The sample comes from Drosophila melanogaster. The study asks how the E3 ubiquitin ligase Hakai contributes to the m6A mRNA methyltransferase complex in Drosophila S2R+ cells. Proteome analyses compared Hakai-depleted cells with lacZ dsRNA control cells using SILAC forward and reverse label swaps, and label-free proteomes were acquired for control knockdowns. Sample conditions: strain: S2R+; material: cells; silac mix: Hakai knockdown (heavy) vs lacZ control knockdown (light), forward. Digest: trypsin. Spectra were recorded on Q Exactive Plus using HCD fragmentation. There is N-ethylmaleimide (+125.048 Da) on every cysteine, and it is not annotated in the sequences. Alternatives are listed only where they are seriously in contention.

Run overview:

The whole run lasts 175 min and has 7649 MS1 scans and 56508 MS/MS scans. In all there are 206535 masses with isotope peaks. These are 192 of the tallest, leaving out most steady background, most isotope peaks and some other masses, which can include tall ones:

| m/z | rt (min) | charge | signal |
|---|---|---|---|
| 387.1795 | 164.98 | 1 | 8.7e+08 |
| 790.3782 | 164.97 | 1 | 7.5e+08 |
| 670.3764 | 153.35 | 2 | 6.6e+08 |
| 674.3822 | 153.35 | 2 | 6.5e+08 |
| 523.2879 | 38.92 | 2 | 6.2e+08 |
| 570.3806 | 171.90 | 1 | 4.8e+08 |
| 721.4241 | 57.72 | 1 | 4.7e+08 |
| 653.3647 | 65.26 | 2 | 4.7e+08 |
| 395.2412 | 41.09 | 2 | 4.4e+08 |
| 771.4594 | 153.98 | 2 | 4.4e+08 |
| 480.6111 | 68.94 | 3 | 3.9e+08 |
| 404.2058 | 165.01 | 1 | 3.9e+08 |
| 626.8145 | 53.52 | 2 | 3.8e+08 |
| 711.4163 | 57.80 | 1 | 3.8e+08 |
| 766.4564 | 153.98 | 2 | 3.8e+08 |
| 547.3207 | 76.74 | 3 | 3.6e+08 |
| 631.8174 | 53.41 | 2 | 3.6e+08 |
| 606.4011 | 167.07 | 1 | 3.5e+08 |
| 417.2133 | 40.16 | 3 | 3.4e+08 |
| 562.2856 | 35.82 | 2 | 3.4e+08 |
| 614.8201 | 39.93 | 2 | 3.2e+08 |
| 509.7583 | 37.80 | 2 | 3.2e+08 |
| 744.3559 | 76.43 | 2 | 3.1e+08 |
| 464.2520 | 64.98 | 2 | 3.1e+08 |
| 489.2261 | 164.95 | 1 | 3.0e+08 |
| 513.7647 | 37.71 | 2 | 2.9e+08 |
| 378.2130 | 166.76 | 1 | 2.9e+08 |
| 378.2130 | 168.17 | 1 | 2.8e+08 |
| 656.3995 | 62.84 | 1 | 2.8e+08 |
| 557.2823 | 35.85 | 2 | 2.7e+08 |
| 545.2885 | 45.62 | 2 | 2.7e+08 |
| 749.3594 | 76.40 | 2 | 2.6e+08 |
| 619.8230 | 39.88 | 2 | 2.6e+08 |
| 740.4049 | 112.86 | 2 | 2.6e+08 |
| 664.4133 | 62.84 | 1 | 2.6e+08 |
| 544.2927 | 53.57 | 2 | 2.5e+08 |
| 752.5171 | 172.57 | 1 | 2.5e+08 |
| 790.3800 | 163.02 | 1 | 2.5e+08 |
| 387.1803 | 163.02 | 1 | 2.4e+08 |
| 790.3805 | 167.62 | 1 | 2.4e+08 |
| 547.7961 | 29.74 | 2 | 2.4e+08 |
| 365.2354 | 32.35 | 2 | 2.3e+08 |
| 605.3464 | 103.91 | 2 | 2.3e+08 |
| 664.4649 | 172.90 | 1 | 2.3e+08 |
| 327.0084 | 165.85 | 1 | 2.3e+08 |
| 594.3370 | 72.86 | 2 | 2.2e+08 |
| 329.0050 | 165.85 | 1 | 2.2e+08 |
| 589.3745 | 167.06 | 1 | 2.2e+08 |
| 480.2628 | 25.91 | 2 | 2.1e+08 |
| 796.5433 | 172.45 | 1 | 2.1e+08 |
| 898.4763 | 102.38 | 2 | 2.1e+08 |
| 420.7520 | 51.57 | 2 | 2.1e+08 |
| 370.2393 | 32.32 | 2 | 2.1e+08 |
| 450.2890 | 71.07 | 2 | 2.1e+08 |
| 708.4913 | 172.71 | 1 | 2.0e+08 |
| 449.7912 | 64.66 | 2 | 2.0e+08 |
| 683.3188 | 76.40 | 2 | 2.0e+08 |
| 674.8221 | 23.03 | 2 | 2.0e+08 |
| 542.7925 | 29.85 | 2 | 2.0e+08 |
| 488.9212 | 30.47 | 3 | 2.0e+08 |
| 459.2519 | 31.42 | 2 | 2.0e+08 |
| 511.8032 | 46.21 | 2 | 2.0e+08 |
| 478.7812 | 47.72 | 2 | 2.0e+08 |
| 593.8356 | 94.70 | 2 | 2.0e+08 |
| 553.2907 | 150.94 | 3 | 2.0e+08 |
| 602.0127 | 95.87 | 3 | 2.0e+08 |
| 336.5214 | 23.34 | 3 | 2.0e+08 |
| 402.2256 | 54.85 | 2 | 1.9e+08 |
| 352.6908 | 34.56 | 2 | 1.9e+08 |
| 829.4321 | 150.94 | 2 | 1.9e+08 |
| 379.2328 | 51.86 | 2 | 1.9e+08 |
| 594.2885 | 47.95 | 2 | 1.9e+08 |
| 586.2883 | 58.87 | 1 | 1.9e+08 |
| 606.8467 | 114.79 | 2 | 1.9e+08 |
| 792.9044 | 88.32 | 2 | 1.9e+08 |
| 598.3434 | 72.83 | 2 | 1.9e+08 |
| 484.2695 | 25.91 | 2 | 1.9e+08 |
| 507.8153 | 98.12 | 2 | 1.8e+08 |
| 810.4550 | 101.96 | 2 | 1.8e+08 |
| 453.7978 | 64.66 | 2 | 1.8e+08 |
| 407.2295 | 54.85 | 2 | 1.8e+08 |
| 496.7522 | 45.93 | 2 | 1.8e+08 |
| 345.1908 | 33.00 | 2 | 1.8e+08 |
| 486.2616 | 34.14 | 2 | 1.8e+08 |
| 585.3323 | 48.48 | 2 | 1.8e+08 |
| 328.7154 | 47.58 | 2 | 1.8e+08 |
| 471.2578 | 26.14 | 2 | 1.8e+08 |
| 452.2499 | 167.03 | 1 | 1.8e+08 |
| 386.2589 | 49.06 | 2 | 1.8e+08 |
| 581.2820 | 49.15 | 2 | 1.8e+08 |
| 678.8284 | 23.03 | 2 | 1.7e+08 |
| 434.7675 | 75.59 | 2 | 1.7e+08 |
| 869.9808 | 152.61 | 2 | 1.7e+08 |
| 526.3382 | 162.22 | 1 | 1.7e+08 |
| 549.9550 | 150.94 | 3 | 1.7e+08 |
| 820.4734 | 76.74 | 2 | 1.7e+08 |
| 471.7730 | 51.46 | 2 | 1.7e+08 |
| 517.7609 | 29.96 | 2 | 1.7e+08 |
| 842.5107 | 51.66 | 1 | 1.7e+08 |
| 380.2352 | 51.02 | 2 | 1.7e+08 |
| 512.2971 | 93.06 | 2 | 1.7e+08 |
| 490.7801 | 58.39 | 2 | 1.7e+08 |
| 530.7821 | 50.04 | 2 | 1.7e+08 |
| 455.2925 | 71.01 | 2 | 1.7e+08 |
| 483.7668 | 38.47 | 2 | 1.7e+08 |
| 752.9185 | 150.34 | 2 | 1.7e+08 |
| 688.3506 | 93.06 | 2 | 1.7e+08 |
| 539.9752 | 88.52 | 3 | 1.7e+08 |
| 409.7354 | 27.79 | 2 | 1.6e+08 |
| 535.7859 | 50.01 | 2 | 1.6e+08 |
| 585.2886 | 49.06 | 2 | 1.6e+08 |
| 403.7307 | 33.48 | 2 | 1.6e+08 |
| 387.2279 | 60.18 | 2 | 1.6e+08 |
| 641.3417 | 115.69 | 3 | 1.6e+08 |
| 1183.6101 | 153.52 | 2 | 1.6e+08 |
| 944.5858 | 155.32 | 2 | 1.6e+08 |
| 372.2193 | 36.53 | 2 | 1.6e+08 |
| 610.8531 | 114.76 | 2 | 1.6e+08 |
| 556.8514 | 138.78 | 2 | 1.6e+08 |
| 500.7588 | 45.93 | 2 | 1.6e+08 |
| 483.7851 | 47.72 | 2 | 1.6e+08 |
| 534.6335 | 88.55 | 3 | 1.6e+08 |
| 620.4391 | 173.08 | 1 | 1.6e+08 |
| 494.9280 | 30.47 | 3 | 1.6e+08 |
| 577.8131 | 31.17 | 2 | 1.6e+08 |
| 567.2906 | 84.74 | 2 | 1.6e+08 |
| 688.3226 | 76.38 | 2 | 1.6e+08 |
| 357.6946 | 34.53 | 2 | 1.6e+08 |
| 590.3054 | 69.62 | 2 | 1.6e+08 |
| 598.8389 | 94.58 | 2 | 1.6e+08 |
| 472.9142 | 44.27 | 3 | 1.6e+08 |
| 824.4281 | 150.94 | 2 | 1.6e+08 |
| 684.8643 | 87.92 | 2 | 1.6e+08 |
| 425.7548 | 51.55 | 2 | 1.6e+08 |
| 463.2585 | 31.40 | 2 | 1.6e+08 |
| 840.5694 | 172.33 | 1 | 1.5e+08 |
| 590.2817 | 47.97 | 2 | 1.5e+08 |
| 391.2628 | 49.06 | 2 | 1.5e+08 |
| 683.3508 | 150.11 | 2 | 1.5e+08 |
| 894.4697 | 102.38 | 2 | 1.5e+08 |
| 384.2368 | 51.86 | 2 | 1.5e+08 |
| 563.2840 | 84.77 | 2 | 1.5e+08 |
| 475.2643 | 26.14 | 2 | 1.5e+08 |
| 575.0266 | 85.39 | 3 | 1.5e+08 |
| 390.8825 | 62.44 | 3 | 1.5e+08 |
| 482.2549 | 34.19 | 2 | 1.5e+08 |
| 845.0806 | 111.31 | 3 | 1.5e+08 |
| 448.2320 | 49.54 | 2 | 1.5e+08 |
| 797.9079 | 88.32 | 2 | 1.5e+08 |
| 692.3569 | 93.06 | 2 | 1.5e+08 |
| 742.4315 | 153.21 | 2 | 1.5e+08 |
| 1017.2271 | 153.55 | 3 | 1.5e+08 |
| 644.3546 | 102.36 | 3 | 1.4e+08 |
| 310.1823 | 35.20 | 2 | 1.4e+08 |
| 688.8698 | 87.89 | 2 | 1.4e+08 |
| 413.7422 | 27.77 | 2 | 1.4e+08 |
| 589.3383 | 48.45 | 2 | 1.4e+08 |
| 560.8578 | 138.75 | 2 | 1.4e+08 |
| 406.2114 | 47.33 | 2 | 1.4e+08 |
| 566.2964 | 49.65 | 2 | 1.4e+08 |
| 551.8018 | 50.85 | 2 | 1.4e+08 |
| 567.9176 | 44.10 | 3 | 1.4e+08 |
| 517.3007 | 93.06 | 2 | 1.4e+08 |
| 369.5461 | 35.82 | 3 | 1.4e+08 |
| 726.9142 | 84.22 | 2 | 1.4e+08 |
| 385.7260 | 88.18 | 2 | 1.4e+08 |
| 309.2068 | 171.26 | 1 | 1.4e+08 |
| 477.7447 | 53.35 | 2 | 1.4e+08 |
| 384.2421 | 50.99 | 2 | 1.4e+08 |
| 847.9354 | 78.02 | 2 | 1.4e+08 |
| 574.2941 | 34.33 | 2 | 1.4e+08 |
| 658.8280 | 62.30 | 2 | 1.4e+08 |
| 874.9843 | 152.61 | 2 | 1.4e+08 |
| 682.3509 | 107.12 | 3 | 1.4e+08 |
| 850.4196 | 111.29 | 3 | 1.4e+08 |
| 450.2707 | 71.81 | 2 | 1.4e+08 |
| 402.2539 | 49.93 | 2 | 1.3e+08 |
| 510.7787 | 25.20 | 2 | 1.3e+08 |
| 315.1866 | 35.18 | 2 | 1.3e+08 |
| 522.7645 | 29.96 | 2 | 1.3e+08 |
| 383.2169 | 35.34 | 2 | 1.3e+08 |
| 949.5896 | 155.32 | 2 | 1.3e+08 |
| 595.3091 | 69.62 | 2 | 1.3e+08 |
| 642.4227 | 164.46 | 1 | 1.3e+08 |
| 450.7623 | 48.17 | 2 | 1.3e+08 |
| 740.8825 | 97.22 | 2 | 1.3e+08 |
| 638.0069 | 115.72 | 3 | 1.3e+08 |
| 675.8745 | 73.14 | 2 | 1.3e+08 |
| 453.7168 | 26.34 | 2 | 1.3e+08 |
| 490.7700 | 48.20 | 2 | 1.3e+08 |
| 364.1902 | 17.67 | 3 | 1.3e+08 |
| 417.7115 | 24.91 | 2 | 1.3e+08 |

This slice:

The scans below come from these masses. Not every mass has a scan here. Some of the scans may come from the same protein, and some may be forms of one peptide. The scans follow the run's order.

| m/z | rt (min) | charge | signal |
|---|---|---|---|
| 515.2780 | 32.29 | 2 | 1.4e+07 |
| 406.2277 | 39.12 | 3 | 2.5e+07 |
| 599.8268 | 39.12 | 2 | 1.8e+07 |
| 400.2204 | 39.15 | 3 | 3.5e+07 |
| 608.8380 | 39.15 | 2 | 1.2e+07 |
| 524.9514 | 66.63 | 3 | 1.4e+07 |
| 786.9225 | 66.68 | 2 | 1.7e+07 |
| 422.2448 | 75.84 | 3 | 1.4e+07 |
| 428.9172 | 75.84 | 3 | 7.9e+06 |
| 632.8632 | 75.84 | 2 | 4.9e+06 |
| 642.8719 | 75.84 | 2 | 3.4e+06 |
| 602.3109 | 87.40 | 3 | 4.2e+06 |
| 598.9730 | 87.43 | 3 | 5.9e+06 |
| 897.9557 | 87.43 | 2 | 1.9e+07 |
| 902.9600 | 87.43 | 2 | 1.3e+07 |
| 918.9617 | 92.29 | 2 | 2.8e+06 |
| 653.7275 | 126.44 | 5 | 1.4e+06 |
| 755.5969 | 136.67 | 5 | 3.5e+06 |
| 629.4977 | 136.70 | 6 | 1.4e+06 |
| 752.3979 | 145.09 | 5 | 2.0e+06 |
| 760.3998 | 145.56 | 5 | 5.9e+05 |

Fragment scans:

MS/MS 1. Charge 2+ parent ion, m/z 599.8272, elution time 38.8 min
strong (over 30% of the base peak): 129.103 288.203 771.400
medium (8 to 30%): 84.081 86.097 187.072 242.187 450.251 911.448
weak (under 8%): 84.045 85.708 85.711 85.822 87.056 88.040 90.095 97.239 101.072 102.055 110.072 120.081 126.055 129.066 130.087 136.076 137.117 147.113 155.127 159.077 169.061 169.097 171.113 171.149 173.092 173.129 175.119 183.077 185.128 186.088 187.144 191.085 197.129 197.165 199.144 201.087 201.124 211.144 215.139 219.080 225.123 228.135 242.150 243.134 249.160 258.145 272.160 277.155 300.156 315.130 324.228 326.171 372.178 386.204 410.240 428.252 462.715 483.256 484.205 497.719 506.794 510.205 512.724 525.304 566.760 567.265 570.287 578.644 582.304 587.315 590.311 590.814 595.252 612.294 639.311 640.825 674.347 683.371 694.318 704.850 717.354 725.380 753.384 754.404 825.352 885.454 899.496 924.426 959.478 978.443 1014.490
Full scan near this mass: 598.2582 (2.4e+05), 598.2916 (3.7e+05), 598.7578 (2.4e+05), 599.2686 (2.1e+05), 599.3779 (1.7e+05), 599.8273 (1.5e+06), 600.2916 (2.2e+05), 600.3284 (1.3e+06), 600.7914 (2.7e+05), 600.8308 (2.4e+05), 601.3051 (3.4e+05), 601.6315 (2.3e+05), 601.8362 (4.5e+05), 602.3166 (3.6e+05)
Identified fragments: 175.119 y(1)+ +R, 288.203 y(2)+ +L, 587.315 y(5)+ +PSD, 674.347 y(6)+ +S, 771.400 y(7)+ +P, 386.204 y(7)++, 899.496 y(8)+ +K, 450.251 y(8)++, 506.794 y(9)++ +L, 187.072 b(2)+ +GE, 300.156 b(3)+ +L, 428.252 b(4)+ +K, 525.304 b(5)+ +P, 911.448 b(9)+, 570.287 y(5)-NH3+, 753.384 y(7)-H2O+, 169.061 b(2)-H2O+, 410.240 b(4)-H2O+, 159.077 a(2)+, 272.160 a(3)+, 215.139 internal-EL-CO, 225.123 internal-EL-H2O, 242.187 internal-LK, 243.134 internal-EL, 484.205 internal-PSPSD, 84.045 E-H2O immonium, 84.081 K-NH3 immonium, 86.097 L/I immonium, 88.040 D immonium, 102.055 E immonium
Putative IDs:
1. GELKPSPSDLR (99%)
Source protein: procollagen-proline 4-dioxygenase (PH4alphaEFB, Q9VA69)

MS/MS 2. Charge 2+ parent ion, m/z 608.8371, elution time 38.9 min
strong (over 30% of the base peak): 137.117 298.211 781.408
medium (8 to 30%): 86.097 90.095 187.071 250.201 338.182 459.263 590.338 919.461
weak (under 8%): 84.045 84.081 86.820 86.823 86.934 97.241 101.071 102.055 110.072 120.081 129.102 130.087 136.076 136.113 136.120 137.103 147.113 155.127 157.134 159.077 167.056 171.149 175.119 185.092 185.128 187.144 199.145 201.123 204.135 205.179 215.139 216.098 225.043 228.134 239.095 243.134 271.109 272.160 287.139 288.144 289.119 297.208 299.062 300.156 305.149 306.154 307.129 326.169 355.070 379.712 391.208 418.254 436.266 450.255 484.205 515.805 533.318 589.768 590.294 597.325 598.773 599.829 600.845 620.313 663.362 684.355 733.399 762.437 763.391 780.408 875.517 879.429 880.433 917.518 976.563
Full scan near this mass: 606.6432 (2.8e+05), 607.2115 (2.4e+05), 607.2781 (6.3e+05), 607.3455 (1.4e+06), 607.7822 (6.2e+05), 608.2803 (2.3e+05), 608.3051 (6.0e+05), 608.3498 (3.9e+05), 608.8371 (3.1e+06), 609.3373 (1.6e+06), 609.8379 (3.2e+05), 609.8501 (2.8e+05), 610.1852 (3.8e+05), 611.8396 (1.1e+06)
Relative to scan 1, the neutral mass is about 18.02 Da heavier. Shared peaks include scan 1's b(2)+ and b(3)+. Moved by the same mass, divided by the ion's charge: that scan's y(8)+ to 917.518, y(8)++ to 459.263, y(9)++ to 515.805.
Identified fragments: 185.128 y(1)+ +R[+10.0083], 298.211 y(2)+ +L, 597.325 y(5)+ +PSD, 684.355 y(6)+ +S, 781.408 y(7)+ +P, 391.208 y(7)++, 917.518 y(8)+ +K[+8.0142], 459.263 y(8)++, 515.805 y(9)++ +L, 187.071 b(2)+ +GE, 300.156 b(3)+ +L, 436.266 b(4)+ +K[+8.0142], 533.318 b(5)+ +P, 919.461 b(9)+, 763.391 y(7)-H2O+, 450.255 y(8)-H2O++, 418.254 b(4)-H2O+, 159.077 a(2)+, 272.160 a(3)+, 599.829 precursor-H2O++, 185.092 internal-PS, 215.139 internal-EL-CO, 243.134 internal-EL, 250.201 internal-LK[+8.0142], 484.205 internal-PSPSD, 84.045 E-H2O immonium, 86.097 L/I immonium, 102.055 E immonium
Putative IDs:
1. GELK[+8.0142]PSPSDLR[+10.0083] (99%)
Source protein: procollagen-proline 4-dioxygenase (PH4alphaEFB, Q9VA69)

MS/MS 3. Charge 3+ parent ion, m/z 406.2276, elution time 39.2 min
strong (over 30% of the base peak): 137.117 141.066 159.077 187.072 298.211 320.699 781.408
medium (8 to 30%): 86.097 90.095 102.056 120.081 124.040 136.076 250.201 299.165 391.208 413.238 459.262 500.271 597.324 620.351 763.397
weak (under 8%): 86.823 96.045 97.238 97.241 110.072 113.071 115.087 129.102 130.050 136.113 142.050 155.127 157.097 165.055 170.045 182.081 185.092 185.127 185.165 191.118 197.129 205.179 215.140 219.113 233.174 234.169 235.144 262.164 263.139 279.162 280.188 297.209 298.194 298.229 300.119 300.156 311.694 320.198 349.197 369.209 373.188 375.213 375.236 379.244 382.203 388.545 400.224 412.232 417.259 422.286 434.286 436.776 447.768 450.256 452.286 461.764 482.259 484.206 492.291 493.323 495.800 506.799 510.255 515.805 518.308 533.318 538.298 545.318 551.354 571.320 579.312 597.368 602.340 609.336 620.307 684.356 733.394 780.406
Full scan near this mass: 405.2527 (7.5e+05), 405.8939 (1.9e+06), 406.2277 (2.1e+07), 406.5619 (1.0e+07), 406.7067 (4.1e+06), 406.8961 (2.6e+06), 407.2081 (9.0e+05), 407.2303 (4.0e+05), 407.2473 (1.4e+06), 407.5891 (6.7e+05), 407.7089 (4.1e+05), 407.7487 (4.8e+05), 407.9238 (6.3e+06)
The same neutral mass as scan 2, at another charge and at about the same time. Shared peaks include that scan's y(1)+, y(2)+, y(5)+, y(6)+, y(7)+, y(7)++, y(8)++ and y(9)++.
Identified fragments: 185.127 y(1)+ +R[+10.0083], 298.211 y(2)+ +L, 413.238 y(3)+ +D, 500.271 y(4)+ +S, 597.324 y(5)+ +P, 299.165 y(5)++, 684.356 y(6)+ +S, 781.408 y(7)+ +P, 391.208 y(7)++, 459.262 y(8)++ +K[+8.0142], 515.805 y(9)++ +L, 187.072 b(2)+ +GE, 300.156 b(3)+ +L, 533.318 b(5)+ +K[+8.0142]P, 620.351 b(6)+ +S, 482.259 y(4)-H2O+, 579.312 y(5)-H2O+, 763.397 y(7)-H2O+, 382.203 y(7)-H2O++, 450.256 y(8)-H2O++, 506.799 y(9)-H2O++, 571.320 y(10)-H2O++, 602.340 b(6)-H2O+, 159.077 a(2)+, 400.224 precursor-H2O+++, 157.097 internal-PS-CO, 185.092 internal-PS, 234.169 internal-K[+8.0142]P, 250.201 internal-LK[+8.0142], 300.119 internal-PSD, 379.244 internal-ELK[+8.0142], 434.286 internal-LK[+8.0142]PS, 484.206 internal-PSPSD, 86.097 L/I immonium, 102.056 E immonium
Putative IDs:
1. GELK[+8.0142]PSPSDLR[+10.0083] (99%)
Source protein: procollagen-proline 4-dioxygenase (PH4alphaEFB, Q9VA69)

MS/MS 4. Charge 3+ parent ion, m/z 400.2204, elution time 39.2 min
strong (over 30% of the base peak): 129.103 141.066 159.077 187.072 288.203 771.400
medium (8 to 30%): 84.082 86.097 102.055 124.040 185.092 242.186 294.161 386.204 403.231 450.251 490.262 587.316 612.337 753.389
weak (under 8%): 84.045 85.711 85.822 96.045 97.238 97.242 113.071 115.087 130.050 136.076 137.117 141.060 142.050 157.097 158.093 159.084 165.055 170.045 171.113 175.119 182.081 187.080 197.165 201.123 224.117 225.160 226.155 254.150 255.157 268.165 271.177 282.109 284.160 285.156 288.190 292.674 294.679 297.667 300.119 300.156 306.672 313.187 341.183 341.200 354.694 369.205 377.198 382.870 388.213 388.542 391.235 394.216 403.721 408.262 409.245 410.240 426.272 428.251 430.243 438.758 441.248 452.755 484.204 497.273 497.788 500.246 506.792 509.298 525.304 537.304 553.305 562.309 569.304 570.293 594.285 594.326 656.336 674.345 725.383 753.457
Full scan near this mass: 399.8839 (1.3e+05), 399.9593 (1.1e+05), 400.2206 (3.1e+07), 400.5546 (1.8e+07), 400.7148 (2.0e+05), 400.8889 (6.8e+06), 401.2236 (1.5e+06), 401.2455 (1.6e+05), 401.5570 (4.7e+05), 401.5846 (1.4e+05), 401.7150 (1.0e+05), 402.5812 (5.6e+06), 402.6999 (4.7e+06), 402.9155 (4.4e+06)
The same neutral mass as scan 1, at another charge and at about the same time. The peaks in common include that scan's y(1)+, y(2)+, y(5)+, y(6)+, y(7)+, y(7)++, y(8)++ and y(9)++.
Identified fragments: 175.119 y(1)+ +R, 288.203 y(2)+ +L, 403.231 y(3)+ +D, 490.262 y(4)+ +S, 587.316 y(5)+ +P, 294.161 y(5)++, 674.345 y(6)+ +S, 771.400 y(7)+ +P, 386.204 y(7)++, 450.251 y(8)++ +K, 506.792 y(9)++ +L, 187.072 b(2)+ +GE, 300.156 b(3)+ +L, 428.251 b(4)+ +K, 525.304 b(5)+ +P, 612.337 b(6)+ +S, 306.672 b(6)++, 158.093 y(1)-NH3+, 271.177 y(2)-NH3+, 569.304 y(5)-H2O+, 570.293 y(5)-NH3+, 285.156 y(5)-H2O++, 656.336 y(6)-H2O+, 753.389 y(7)-H2O+, 377.198 y(7)-H2O++, 441.248 y(8)-H2O++, 497.788 y(9)-H2O++, 562.309 y(10)-H2O++, 410.240 b(4)-H2O+, 254.150 b(5)-H2O++, 594.326 b(6)-H2O+, 297.667 b(6)-H2O++, 159.077 a(2)+, 394.216 precursor-H2O+++, 157.097 internal-PS-CO, 185.092 internal-PS, 226.155 internal-KP, 242.186 internal-LK, 282.109 internal-PSD-H2O, 300.119 internal-PSD, 313.187 internal-KPS, 426.272 internal-LKPS, 484.204 internal-PSPSD, 84.045 E-H2O immonium, 84.082 K-NH3 immonium, 86.097 L/I immonium, 102.055 E immonium
Putative IDs:
1. GELKPSPSDLR (99%)
Source protein: procollagen-proline 4-dioxygenase (PH4alphaEFB, Q9VA69)

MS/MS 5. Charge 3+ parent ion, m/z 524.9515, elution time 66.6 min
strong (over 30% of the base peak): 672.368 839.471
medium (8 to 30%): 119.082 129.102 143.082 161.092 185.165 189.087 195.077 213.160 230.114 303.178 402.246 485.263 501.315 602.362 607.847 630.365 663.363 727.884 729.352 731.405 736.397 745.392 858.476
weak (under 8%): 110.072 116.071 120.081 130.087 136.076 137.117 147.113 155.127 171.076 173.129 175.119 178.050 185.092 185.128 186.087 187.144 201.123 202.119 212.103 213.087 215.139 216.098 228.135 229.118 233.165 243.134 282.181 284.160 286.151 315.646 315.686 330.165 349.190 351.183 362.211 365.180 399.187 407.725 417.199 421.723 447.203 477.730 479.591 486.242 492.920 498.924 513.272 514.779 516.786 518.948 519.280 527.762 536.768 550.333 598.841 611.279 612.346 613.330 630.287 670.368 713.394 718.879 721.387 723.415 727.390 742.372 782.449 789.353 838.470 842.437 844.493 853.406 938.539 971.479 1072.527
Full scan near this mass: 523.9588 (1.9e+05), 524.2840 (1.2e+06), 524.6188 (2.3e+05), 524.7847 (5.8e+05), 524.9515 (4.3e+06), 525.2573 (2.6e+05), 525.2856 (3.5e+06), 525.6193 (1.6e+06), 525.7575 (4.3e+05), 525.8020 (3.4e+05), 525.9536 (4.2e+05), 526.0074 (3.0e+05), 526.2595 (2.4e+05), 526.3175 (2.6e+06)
Identified fragments: 175.119 y(1)+ +R, 303.178 y(2)+ +Q, 402.246 y(3)+ +V, 501.315 y(4)+ +V, 602.362 y(5)+ +T, 731.405 y(6)+ +E, 844.493 y(7)+ +I, 550.333 y(9)++ +RV, 607.847 y(10)++ +D, 672.368 y(11)++ +E, 736.397 y(12)++ +Q, 230.114 b(2)+ +TQ, 630.287 b(5)+ +EDR, 315.646 b(5)++, 729.352 b(6)+ +V, 365.180 b(6)++, 842.437 b(7)+ +I, 421.723 b(7)++, 971.479 b(8)+ +E, 486.242 b(8)++, 1072.527 b(9)+ +T, 536.768 b(9)++, 286.151 y(2)-NH3+, 713.394 y(6)-H2O+, 598.841 y(10)-H2O++, 663.363 y(11)-H2O++, 727.390 y(12)-H2O++, 727.884 y(12)-NH3++, 212.103 b(2)-H2O+, 213.087 b(2)-NH3+, 477.730 b(8)-NH3++, 527.762 b(9)-H2O++, 202.119 a(2)+, 518.948 precursor-H2O+++, 173.129 internal-TV-CO, 185.165 internal-VI-CO, 201.123 internal-TV, 213.160 internal-VI, 215.139 internal-IE-CO, 228.135 internal-VQ, 243.134 internal-IE, 330.165 internal-ETV
Putative IDs:
1. TQEDRVIETVVQR (99%)
Source protein: procollagen-proline 4-dioxygenase (PH4alphaEFB, Q9VA69)

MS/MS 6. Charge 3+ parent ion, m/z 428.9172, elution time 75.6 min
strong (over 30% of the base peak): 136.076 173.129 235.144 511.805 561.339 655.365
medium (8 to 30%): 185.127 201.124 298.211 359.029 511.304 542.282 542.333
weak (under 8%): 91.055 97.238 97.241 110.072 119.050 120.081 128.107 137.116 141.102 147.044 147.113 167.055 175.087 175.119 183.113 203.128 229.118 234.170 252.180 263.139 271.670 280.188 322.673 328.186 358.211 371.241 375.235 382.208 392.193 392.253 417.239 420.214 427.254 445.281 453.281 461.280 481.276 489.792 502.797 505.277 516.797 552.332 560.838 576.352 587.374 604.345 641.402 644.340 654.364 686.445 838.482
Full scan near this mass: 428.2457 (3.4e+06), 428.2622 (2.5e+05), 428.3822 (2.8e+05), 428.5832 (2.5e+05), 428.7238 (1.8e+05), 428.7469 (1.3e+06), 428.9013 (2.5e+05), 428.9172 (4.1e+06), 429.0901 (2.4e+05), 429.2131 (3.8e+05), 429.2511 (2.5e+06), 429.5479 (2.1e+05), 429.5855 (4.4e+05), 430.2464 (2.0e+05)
Identified fragments: 185.127 y(1)+ +R[+10.0083], 298.211 y(2)+ +L, 445.281 y(3)+ +F, 542.333 y(4)+ +P, 271.670 y(4)++, 641.402 y(5)+ +V, 461.280 y(7)++ +NR[+10.0083], 511.805 y(8)++ +T, 561.339 y(9)++ +V, 263.139 b(2)+ +YV, 644.340 b(5)+ +TNR[+10.0083], 322.673 b(5)++, 502.797 y(8)-H2O++, 552.332 y(9)-H2O++, 235.144 a(2)+, 173.129 internal-VT-CO, 183.113 internal-VT-H2O, 201.124 internal-VT, 358.211 internal-PFL, 382.208 internal-TNR[+10.0083], 481.276 internal-VTNR[+10.0083], 120.081 F immonium, 136.076 Y immonium
Putative IDs:
1. YVTNR[+10.0083]VPFLR[+10.0083] (99%)
Source protein: procollagen-proline 4-dioxygenase (PH4alphaEFB, Q9VA69)

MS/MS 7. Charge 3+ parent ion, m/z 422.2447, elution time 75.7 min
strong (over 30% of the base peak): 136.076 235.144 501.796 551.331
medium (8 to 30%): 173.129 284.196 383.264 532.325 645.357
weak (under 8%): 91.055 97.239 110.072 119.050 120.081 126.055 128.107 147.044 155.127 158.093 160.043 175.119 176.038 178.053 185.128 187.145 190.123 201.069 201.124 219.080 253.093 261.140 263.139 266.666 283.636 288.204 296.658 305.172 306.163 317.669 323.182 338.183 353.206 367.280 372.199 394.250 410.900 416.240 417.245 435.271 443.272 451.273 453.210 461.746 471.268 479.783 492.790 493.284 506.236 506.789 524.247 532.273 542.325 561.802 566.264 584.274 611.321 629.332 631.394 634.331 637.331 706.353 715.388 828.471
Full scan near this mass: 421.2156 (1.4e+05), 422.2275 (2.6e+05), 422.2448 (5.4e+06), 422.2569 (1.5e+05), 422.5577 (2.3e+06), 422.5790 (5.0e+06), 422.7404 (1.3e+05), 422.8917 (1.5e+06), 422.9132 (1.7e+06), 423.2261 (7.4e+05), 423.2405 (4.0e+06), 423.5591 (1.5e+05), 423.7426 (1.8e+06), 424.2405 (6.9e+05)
Compared with scan 6, the neutral mass is about 20.02 Da lighter. Shared peaks include scan 6's b(2)+. Moved by the same mass, divided by the ion's charge: that scan's y(7)++ to 451.273, y(8)++ to 501.796, y(9)++ to 551.331.
Identified fragments: 175.119 y(1)+ +R, 288.204 y(2)+ +L, 435.271 y(3)+ +F, 532.325 y(4)+ +P, 266.666 y(4)++, 631.394 y(5)+ +V, 394.250 y(6)++ +R, 451.273 y(7)++ +N, 501.796 y(8)++ +T, 551.331 y(9)++ +V, 263.139 b(2)+ +YV, 634.331 b(5)+ +TNR, 317.669 b(5)++, 158.093 y(1)-NH3+, 492.790 y(8)-H2O++, 493.284 y(8)-NH3++, 542.325 y(9)-H2O++, 715.388 b(6)-H2O+, 235.144 a(2)+, 416.240 precursor-H2O+++, 173.129 internal-VT-CO, 201.124 internal-VT, 372.199 internal-TNR, 471.268 internal-VTNR, 120.081 F immonium, 136.076 Y immonium
Putative IDs:
1. YVTNRVPFLR (99%)
Source protein: procollagen-proline 4-dioxygenase (PH4alphaEFB, Q9VA69)

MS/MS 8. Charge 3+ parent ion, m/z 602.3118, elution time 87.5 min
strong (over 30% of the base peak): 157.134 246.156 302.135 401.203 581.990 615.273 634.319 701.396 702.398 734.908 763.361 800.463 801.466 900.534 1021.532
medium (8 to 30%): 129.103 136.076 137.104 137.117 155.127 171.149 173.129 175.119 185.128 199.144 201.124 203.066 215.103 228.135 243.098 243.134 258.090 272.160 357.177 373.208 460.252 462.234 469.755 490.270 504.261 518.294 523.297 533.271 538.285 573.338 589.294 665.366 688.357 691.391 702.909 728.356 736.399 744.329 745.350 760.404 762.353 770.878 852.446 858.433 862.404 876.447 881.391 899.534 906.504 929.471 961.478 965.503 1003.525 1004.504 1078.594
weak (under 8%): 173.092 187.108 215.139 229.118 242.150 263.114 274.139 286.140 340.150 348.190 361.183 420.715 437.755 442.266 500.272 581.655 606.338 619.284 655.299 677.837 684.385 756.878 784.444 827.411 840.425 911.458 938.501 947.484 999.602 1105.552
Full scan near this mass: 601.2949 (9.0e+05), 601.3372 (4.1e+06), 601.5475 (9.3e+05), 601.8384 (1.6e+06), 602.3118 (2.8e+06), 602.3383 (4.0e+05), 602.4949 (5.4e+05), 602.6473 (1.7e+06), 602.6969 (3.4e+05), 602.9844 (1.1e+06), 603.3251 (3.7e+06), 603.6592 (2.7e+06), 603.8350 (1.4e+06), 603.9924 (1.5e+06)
Identified fragments: 185.128 y(1)+ +R[+10.0083], 348.190 y(2)+ +Y, 462.234 y(3)+ +N, 533.271 y(4)+ +A, 634.319 y(5)+ +T, 763.361 y(6)+ +E, 876.447 y(7)+ +L, 947.484 y(8)+ +A, 1004.504 y(9)+ +G, 1105.552 y(10)+ +T, 173.092 b(2)+ +AT, 272.160 b(3)+ +V, 858.433 b(9)+, 929.471 b(10)+ +A, 745.350 y(6)-H2O+, 840.425 b(9)-H2O+, 911.458 b(10)-H2O+, 136.076 Y immonium
Putative IDs:
1. ATVQNSVTGALETANYR[+10.0083] (90%)
Source protein: procollagen-proline 4-dioxygenase (PH4alphaEFB, Q9VA69)

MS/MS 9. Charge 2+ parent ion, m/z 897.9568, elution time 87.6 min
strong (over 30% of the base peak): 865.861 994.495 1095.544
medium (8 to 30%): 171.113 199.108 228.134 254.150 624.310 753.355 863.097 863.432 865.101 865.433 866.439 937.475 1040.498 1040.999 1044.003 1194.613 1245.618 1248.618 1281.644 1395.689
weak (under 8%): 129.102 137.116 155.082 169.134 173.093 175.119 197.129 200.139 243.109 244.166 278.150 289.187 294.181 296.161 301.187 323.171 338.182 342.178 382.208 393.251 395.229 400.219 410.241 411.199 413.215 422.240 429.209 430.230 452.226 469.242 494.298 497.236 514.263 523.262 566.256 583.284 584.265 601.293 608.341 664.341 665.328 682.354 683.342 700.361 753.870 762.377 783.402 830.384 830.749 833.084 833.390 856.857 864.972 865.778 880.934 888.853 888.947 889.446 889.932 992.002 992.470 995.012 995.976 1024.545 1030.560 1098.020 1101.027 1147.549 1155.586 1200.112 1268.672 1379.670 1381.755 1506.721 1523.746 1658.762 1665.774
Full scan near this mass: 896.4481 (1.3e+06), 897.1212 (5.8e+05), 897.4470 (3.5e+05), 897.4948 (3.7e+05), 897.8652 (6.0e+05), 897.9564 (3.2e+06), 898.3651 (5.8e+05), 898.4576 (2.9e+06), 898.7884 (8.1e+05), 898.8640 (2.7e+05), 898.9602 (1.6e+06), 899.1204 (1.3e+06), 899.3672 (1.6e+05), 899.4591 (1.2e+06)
Relative to scan 8, the neutral mass is about 10.01 Da lighter. Shared peaks include scan 8's b(2)+. Shifted by that mass: scan 8's y(1)+ to 175.119, y(2)+ to 338.182, y(3)+ to 452.226, y(4)+ to 523.262, y(5)+ to 624.310.
Identified fragments: 175.119 y(1)+ +R, 338.182 y(2)+ +Y, 452.226 y(3)+ +N, 523.262 y(4)+ +A, 624.310 y(5)+ +T, 753.355 y(6)+ +E, 866.439 y(7)+ +L, 937.475 y(8)+ +A, 469.242 y(8)++, 994.495 y(9)+ +G, 1095.544 y(10)+ +T, 1194.613 y(11)+ +V, 1281.644 y(12)+ +S, 1395.689 y(13)+ +N, 1523.746 y(14)+ +Q, 762.377 y(14)++, 173.093 b(2)+ +AT, 400.219 b(4)+ +VQ, 514.263 b(5)+ +N, 601.293 b(6)+ +S, 700.361 b(7)+ +V, 1506.721 y(14)-NH3+, 753.870 y(14)-NH3++, 155.082 b(2)-H2O+, 254.150 b(3)-H2O+, 382.208 b(4)-H2O+, 497.236 b(5)-NH3+, 583.284 b(6)-H2O+, 584.265 b(6)-NH3+, 682.354 b(7)-H2O+, 683.342 b(7)-NH3+, 783.402 b(8)-H2O+, 1024.545 b(11)-H2O+, 244.166 a(3)+, 888.947 precursor-H2O++, 889.446 precursor-NH3++, 200.139 internal-VQ-CO, 228.134 internal-VQ, 243.109 internal-QN, 342.178 internal-VQN, 429.209 internal-VQNS
Putative IDs:
1. ATVQNSVTGALETANYR (99%)
Source protein: procollagen-proline 4-dioxygenase (PH4alphaEFB, Q9VA69)

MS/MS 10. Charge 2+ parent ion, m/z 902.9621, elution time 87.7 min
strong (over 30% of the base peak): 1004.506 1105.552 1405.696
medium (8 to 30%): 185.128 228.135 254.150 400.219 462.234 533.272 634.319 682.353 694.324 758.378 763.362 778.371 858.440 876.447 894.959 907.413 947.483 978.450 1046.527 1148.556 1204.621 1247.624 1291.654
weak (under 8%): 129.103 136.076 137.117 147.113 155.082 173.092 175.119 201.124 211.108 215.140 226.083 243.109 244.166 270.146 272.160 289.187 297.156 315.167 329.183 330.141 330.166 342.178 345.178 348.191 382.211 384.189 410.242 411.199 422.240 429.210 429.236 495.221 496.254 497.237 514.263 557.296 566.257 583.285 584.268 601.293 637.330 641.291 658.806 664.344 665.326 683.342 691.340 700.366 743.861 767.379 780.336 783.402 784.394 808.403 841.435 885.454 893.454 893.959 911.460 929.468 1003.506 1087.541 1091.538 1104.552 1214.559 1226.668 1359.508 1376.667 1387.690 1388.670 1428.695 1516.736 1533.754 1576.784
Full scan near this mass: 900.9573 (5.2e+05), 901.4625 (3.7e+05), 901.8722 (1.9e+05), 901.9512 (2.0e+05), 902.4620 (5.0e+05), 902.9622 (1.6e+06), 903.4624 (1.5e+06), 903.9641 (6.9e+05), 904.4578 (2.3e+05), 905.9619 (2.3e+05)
Same neutral mass as scan 8, at another charge and at about the same time. Shared peaks include that scan's y(3)+, y(4)+, y(5)+, y(6)+, y(7)+, y(8)+, y(9)+ and y(10)+.
Identified fragments: 185.128 y(1)+ +R[+10.0083], 348.191 y(2)+ +Y, 462.234 y(3)+ +N, 533.272 y(4)+ +A, 634.319 y(5)+ +T, 763.362 y(6)+ +E, 876.447 y(7)+ +L, 947.483 y(8)+ +A, 1004.506 y(9)+ +G, 1105.552 y(10)+ +T, 1204.621 y(11)+ +V, 1291.654 y(12)+ +S, 1405.696 y(13)+ +N, 1533.754 y(14)+ +Q, 767.379 y(14)++, 173.092 b(2)+ +AT, 272.160 b(3)+ +V, 400.219 b(4)+ +Q, 514.263 b(5)+ +N, 601.293 b(6)+ +S, 700.366 b(7)+ +V, 858.440 b(9)+ +TG, 929.468 b(10)+ +A, 1087.541 y(10)-H2O+, 637.330 y(12)-H2O++, 1387.690 y(13)-H2O+, 1388.670 y(13)-NH3+, 1516.736 y(14)-NH3+, 758.378 y(14)-H2O++, 808.403 y(15)-NH3++, 155.082 b(2)-H2O+, 254.150 b(3)-H2O+, 382.211 b(4)-H2O+, 496.254 b(5)-H2O+, 497.237 b(5)-NH3+, 583.285 b(6)-H2O+, 584.268 b(6)-NH3+, 682.353 b(7)-H2O+, 683.342 b(7)-NH3+, 783.402 b(8)-H2O+, 911.460 b(10)-H2O+, 244.166 a(3)+, 893.959 precursor-H2O++, 201.124 internal-TV, 228.135 internal-VQ, 243.109 internal-QN, 329.183 internal-TVQ, 330.141 internal-QNS, 342.178 internal-VQN, 345.178 internal-SVTG, 429.210 internal-VQNS, 136.076 Y immonium
Putative IDs:
1. ATVQNSVTGALETANYR[+10.0083] (99%)
Source protein: procollagen-proline 4-dioxygenase (PH4alphaEFB, Q9VA69)

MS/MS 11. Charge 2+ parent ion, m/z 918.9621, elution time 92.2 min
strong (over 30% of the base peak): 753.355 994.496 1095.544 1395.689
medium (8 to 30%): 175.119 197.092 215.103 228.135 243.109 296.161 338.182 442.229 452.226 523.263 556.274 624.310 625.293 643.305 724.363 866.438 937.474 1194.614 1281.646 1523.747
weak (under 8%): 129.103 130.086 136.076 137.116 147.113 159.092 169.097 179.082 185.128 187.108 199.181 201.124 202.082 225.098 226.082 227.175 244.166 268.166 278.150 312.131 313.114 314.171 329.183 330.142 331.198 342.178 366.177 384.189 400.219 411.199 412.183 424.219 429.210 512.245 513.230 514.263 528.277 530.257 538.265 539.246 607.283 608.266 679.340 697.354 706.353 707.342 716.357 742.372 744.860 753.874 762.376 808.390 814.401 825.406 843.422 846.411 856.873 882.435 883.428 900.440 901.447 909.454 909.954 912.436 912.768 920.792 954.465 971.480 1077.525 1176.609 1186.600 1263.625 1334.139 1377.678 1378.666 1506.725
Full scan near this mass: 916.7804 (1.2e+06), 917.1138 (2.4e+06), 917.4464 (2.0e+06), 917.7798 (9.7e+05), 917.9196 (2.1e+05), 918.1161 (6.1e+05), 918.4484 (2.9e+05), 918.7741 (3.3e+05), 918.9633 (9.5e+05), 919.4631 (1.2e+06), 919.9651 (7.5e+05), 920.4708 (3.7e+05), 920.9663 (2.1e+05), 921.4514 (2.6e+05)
Relative to scan 9, this peptide measures about 42.01 Da heavier. Shared peaks include that scan's y(8)+, y(9)+, y(10)+, y(11)+, y(12)+, y(13)+, y(14)+ and y(14)++. Moved by the same mass: that scan's b(2)+ to 215.103, b(4)+ to 442.229, b(5)+ to 556.274, b(6)+ to 643.305, b(7)+ to 742.372.
Identified fragments: 175.119 y(1)+ +R, 338.182 y(2)+ +Y, 452.226 y(3)+ +N, 523.263 y(4)+ +A, 624.310 y(5)+ +T, 753.355 y(6)+ +E, 866.438 y(7)+ +L, 937.474 y(8)+ +A, 994.496 y(9)+ +G, 1095.544 y(10)+ +T, 1194.614 y(11)+ +V, 1281.646 y(12)+ +S, 1395.689 y(13)+ +N, 1523.747 y(14)+ +Q, 762.376 y(14)++, 215.103 b(2)+ +[+42.0106]-AT, 314.171 b(3)+ +V, 442.229 b(4)+ +Q, 556.274 b(5)+ +N, 643.305 b(6)+ +S, 742.372 b(7)+ +V, 843.422 b(8)+ +T, 900.440 b(9)+ +G, 971.480 b(10)+ +A, 607.283 y(5)-NH3+, 1077.525 y(10)-H2O+, 1176.609 y(11)-H2O+, 1263.625 y(12)-H2O+, 1377.678 y(13)-H2O+, 1378.666 y(13)-NH3+, 1506.725 y(14)-NH3+, 197.092 b(2)-H2O+, 296.161 b(3)-H2O+, 424.219 b(4)-H2O+, 538.265 b(5)-H2O+, 539.246 b(5)-NH3+, 625.293 b(6)-H2O+, 724.363 b(7)-H2O+, 825.406 b(8)-H2O+, 882.435 b(9)-H2O+, 187.108 a(2)+, 528.277 a(5)+, 909.954 precursor-H2O++, 185.128 internal-AL, 201.124 internal-TV, 202.082 internal-NS, 228.135 internal-VQ, 243.109 internal-QN, 312.131 internal-QNS-H2O, 329.183 internal-TVQ, 330.142 internal-QNS, 342.178 internal-VQN, 429.210 internal-VQNS, 136.076 Y immonium
Putative IDs:
1. [+42.0106]-ATVQNSVTGALETANYR (80%)
Source protein: procollagen-proline 4-dioxygenase (PH4alphaEFB, Q9VA69), if the peptide is right

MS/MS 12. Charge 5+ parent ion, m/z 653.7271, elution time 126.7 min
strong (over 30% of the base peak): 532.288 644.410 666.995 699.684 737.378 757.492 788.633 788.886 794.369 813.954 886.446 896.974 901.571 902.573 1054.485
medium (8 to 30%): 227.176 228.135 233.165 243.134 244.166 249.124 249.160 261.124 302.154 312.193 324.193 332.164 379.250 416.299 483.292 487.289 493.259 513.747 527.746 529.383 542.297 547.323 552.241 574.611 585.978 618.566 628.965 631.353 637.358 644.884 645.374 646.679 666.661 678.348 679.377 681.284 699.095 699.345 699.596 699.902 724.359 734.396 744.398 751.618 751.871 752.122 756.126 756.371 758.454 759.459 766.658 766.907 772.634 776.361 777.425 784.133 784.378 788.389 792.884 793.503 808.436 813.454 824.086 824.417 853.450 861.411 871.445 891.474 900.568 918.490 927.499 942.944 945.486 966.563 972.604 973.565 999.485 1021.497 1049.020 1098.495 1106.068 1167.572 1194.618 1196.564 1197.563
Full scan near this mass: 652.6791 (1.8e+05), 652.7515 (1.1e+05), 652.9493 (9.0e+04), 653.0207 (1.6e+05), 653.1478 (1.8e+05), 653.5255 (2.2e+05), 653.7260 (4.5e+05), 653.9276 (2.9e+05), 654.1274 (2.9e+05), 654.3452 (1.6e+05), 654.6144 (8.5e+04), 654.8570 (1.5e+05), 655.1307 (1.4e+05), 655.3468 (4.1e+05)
Identified fragments: 416.299 y(3)+ +IKR, 529.383 y(4)+ +L, 644.410 y(5)+ +D, 757.492 y(6)+ +I, 379.250 y(6)++, 973.565 y(8)+ +SE, 487.289 y(8)++, 792.884 y(13)++, 861.411 y(14)++ +H, 574.611 y(14)+++, 942.944 y(15)++ +Y, 628.965 y(15)+++, 999.485 y(16)++ +I, 666.661 y(16)+++, 1049.020 y(17)++ +V, 699.684 y(17)+++, 737.378 y(18)+++ +I, 824.086 y(20)+++ +PY, 243.134 b(2)+ +LE, 794.369 b(7)+, 1054.485 b(9)+ +PY, 527.746 b(9)++, 1167.572 b(10)+ +I, 784.378 y(13)-NH3++, 776.361 b(7)-H2O+, 666.995 y(16)+++ M+1, 824.417 y(20)+++ M+1
Putative IDs:
1. LEEVHADPYIVIYHDAM[+15.9949]YDSEIDLIKR with an M+1 precursor (99%)
Source protein: procollagen-proline 4-dioxygenase (PH4alphaEFB, Q9VA69)

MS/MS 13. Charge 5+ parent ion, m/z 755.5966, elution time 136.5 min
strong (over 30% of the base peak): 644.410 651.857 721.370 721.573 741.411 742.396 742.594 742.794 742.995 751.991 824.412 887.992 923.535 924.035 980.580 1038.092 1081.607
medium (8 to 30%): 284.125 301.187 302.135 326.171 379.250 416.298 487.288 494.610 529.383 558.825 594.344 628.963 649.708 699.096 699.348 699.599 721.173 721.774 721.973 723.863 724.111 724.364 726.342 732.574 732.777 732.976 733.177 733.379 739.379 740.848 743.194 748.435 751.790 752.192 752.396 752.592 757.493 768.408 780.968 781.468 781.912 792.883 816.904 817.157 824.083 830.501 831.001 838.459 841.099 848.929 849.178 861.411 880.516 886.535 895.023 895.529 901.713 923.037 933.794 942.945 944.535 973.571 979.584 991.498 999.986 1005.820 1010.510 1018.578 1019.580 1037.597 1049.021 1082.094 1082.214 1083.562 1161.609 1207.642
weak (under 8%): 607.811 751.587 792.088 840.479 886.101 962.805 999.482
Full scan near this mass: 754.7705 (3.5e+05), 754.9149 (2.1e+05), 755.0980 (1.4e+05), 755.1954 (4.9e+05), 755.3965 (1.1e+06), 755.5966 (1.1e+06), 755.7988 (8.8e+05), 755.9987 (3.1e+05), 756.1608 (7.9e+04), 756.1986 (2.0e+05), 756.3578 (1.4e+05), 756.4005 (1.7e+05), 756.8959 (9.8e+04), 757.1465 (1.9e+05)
Identified fragments: 416.298 y(3)+ +IKR, 529.383 y(4)+ +L, 644.410 y(5)+ +D, 757.493 y(6)+ +I, 379.250 y(6)++, 886.535 y(7)+ +E, 973.571 y(8)+ +S, 487.288 y(8)++, 792.883 y(13)++, 861.411 y(14)++ +H, 942.945 y(15)++ +Y, 628.963 y(15)+++, 999.482 y(16)++ +I, 1049.021 y(17)++ +V, 824.083 y(20)+++ +PYI, 886.101 y(22)+++ +AD, 721.173 y(30)^5, 732.574 y(31)^5 +G, 880.516 b(8)+, 979.584 b(9)+ +V, 558.825 b(10)++ +H, 594.344 b(11)++ +A, 651.857 b(12)++ +D, 781.912 b(14)++ +PY, 838.459 b(15)++ +I, 887.992 b(16)++ +V, 944.535 b(17)++ +I, 768.408 b(20)+++ +YHD, 792.088 b(21)+++ +A, 841.099 b(22)+++ +M[+15.9949], 933.794 b(24)+++ +YD, 962.805 b(25)+++ +S, 1005.820 b(26)+++ +E, 742.396 precursor-CH4SO^5, 751.587 precursor-H2O^5, 751.790 precursor-NH3^5, 284.125 internal-ADP, 721.370 y(30)^5 M+1, 721.573 y(30)^5 M+2, 721.774 y(30)^5 M+3, 732.777 y(31)^5 M+1, 732.976 y(31)^5 M+2, 733.177 y(31)^5 M+3, 742.594 precursor-CH4SO^5 M+1, 742.794 precursor-CH4SO^5 M+2, 742.995 precursor-CH4SO^5 M+3, 751.991 precursor-NH3^5 M+1, 752.192 precursor-NH3^5 M+2, 752.396 precursor-NH3^5 M+3, 824.412 y(20)+++ M+1, 980.580 b(9)+ M+1, 999.986 y(16)++ M+1
Putative IDs:
1. LGPLKLEEVHADPYIVIYHDAM[+15.9949]YDSEIDLIKR with an M+2 precursor (99%)
Source protein: procollagen-proline 4-dioxygenase (PH4alphaEFB, Q9VA69)

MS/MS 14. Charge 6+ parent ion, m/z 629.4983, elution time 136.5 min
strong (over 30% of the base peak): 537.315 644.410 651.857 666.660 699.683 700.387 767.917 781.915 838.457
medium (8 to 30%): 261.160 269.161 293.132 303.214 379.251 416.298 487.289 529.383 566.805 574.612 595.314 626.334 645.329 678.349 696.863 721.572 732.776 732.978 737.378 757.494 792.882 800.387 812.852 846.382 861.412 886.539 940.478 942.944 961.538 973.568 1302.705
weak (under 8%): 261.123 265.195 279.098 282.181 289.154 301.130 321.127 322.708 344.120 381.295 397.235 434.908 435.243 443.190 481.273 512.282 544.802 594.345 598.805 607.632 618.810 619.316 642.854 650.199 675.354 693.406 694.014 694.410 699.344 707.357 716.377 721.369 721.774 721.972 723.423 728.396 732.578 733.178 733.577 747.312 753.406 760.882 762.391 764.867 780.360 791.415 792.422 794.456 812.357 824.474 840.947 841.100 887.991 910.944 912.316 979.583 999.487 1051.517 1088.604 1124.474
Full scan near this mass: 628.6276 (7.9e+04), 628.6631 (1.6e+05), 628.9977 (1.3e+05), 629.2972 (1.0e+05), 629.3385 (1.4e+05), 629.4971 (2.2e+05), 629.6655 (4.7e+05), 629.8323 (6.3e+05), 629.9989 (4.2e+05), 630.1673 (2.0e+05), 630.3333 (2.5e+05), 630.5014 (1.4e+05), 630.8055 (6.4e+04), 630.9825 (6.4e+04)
Identified fragments: 303.214 y(2)+ +KR, 416.298 y(3)+ +I, 529.383 y(4)+ +L, 265.195 y(4)++, 644.410 y(5)+ +D, 322.708 y(5)++, 757.494 y(6)+ +I, 379.251 y(6)++, 886.539 y(7)+ +E, 973.568 y(8)+ +S, 487.289 y(8)++, 1088.604 y(9)+ +D, 544.802 y(9)++, 626.334 y(10)++ +Y, 792.882 y(13)++ +DAM[+15.9949], 861.412 y(14)++ +H, 574.612 y(14)+++, 942.944 y(15)++ +Y, 999.487 y(16)++ +I, 666.660 y(16)+++, 699.683 y(17)+++ +V, 737.378 y(18)+++ +I, 979.583 b(9)+, 594.345 b(11)++ +HA, 1302.705 b(12)+ +D, 651.857 b(12)++, 434.908 b(12)+++, 700.387 b(13)++ +P, 781.915 b(14)++ +Y, 838.457 b(15)++ +I, 887.991 b(16)++ +V, 841.100 b(22)+++, 760.882 y(13)-CH4SO++, 910.944 y(15)-CH4SO++, 642.854 b(12)-H2O++, 261.123 internal-PY, 279.098 internal-YD, 301.130 internal-YH, 435.243 b(12)+++ M+1
Putative IDs:
1. LGPLKLEEVHADPYIVIYHDAM[+15.9949]YDSEIDLIKR (99%)
Source protein: procollagen-proline 4-dioxygenase (PH4alphaEFB, Q9VA69)

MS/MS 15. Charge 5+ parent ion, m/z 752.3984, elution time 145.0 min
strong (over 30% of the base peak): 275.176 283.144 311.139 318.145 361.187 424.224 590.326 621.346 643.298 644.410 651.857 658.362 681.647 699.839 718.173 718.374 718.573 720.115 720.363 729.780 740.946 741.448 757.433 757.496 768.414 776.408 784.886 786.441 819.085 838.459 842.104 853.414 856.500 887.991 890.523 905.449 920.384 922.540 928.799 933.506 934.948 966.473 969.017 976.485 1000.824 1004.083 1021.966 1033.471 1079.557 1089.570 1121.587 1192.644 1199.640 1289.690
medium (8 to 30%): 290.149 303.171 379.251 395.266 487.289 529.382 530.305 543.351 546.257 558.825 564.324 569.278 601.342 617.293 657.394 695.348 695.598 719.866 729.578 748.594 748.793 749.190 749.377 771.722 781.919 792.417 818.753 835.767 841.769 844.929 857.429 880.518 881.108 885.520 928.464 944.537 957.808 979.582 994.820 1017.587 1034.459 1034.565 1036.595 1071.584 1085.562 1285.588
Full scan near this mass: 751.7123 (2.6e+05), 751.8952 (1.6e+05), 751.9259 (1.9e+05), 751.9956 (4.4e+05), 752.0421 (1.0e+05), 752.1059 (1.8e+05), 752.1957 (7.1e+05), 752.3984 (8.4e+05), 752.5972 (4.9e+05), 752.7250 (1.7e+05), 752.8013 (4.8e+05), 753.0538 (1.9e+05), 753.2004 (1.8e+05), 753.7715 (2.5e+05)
Identified fragments: 529.382 y(4)+, 644.410 y(5)+ +D, 757.496 y(6)+ +I, 379.251 y(6)++, 487.289 y(8)++ +SE, 784.886 y(13)++, 853.414 y(14)++ +H, 569.278 y(14)+++, 934.948 y(15)++ +Y, 818.753 y(20)+++, 880.518 b(8)+, 979.582 b(9)+ +V, 558.825 b(10)++ +H, 651.857 b(12)++ +AD, 781.919 b(14)++ +PY, 838.459 b(15)++ +I, 887.991 b(16)++ +V, 944.537 b(17)++ +I, 768.414 b(20)+++ +YHD, 835.767 b(22)+++ +AM, 928.464 b(24)+++ +YD, 718.374 y(12)-H2O++, 748.594 precursor-NH3^5, 748.793 precursor-NH3^5 M+1, 819.085 y(20)+++ M+1, 928.799 b(24)+++ M+1
Putative IDs:
1. LGPLKLEEVHADPYIVIYHDAMYDSEIDLIKR with an M+2 precursor (99%)
Source protein: procollagen-proline 4-dioxygenase (PH4alphaEFB, Q9VA69)

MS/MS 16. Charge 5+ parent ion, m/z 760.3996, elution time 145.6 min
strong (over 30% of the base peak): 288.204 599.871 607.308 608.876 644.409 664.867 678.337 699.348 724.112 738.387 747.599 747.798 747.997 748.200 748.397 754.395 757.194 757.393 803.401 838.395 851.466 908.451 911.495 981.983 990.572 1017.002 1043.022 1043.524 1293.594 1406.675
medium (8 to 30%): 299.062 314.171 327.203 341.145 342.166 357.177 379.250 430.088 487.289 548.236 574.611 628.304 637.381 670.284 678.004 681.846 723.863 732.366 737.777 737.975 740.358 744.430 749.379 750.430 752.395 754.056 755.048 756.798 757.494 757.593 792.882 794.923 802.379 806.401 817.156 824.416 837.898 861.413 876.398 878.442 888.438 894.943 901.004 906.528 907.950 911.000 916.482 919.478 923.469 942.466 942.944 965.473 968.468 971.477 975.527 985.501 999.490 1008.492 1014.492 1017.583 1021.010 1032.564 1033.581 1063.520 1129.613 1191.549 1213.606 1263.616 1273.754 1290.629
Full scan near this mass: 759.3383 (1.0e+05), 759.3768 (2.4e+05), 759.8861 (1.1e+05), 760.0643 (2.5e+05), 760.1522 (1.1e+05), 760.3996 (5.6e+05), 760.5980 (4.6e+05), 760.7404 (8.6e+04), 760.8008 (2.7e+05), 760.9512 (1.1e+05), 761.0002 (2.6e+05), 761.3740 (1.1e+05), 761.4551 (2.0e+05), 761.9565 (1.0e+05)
Identified fragments: none
Putative IDs: none found

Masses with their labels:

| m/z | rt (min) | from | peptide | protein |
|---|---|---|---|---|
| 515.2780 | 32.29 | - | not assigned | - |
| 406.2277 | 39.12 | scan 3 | GELK[+8.0142]PSPSDLR[+10.0083] | PH4alphaEFB |
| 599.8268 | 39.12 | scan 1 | GELKPSPSDLR | PH4alphaEFB |
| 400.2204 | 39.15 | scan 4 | GELKPSPSDLR | PH4alphaEFB |
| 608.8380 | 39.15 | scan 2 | GELK[+8.0142]PSPSDLR[+10.0083] | PH4alphaEFB |
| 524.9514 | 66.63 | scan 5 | TQEDRVIETVVQR | PH4alphaEFB |
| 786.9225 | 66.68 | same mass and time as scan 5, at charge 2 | TQEDRVIETVVQR | PH4alphaEFB |
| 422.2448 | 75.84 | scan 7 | YVTNRVPFLR | PH4alphaEFB |
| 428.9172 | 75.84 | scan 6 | YVTNR[+10.0083]VPFLR[+10.0083] | PH4alphaEFB |
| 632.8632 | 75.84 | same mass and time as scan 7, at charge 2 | YVTNRVPFLR | PH4alphaEFB |
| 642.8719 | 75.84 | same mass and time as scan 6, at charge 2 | YVTNR[+10.0083]VPFLR[+10.0083] | PH4alphaEFB |
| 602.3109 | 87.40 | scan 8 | ATVQNSVTGALETANYR[+10.0083] | PH4alphaEFB |
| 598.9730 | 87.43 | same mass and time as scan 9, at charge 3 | ATVQNSVTGALETANYR | PH4alphaEFB |
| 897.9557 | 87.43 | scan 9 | ATVQNSVTGALETANYR | PH4alphaEFB |
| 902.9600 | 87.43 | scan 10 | ATVQNSVTGALETANYR[+10.0083] | PH4alphaEFB |
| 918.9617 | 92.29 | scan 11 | [+42.0106]-ATVQNSVTGALETANYR (uncertain) | PH4alphaEFB, if the peptide is right |
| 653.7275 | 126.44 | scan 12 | LEEVHADPYIVIYHDAM[+15.9949]YDSEIDLIKR with an M+1 precursor | PH4alphaEFB |
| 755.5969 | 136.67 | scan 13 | LGPLKLEEVHADPYIVIYHDAM[+15.9949]YDSEIDLIKR with an M+2 precursor | PH4alphaEFB |
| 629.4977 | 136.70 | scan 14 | LGPLKLEEVHADPYIVIYHDAM[+15.9949]YDSEIDLIKR | PH4alphaEFB |
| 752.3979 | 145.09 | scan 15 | LGPLKLEEVHADPYIVIYHDAMYDSEIDLIKR with an M+2 precursor | PH4alphaEFB |
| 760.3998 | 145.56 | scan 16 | not assigned | - |

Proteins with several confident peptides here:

- Scans 1, 2, 3, 4, 5, 6, 7, 8, 9, 10, 12, 13, 14 and 15: 6 peptides of procollagen-proline 4-dioxygenase (PH4alphaEFB, Q9VA69). These scans cover residues 308-318, 324-365, 374-390 and 399-411 of its 550 residues. Scan 11 may belong here too.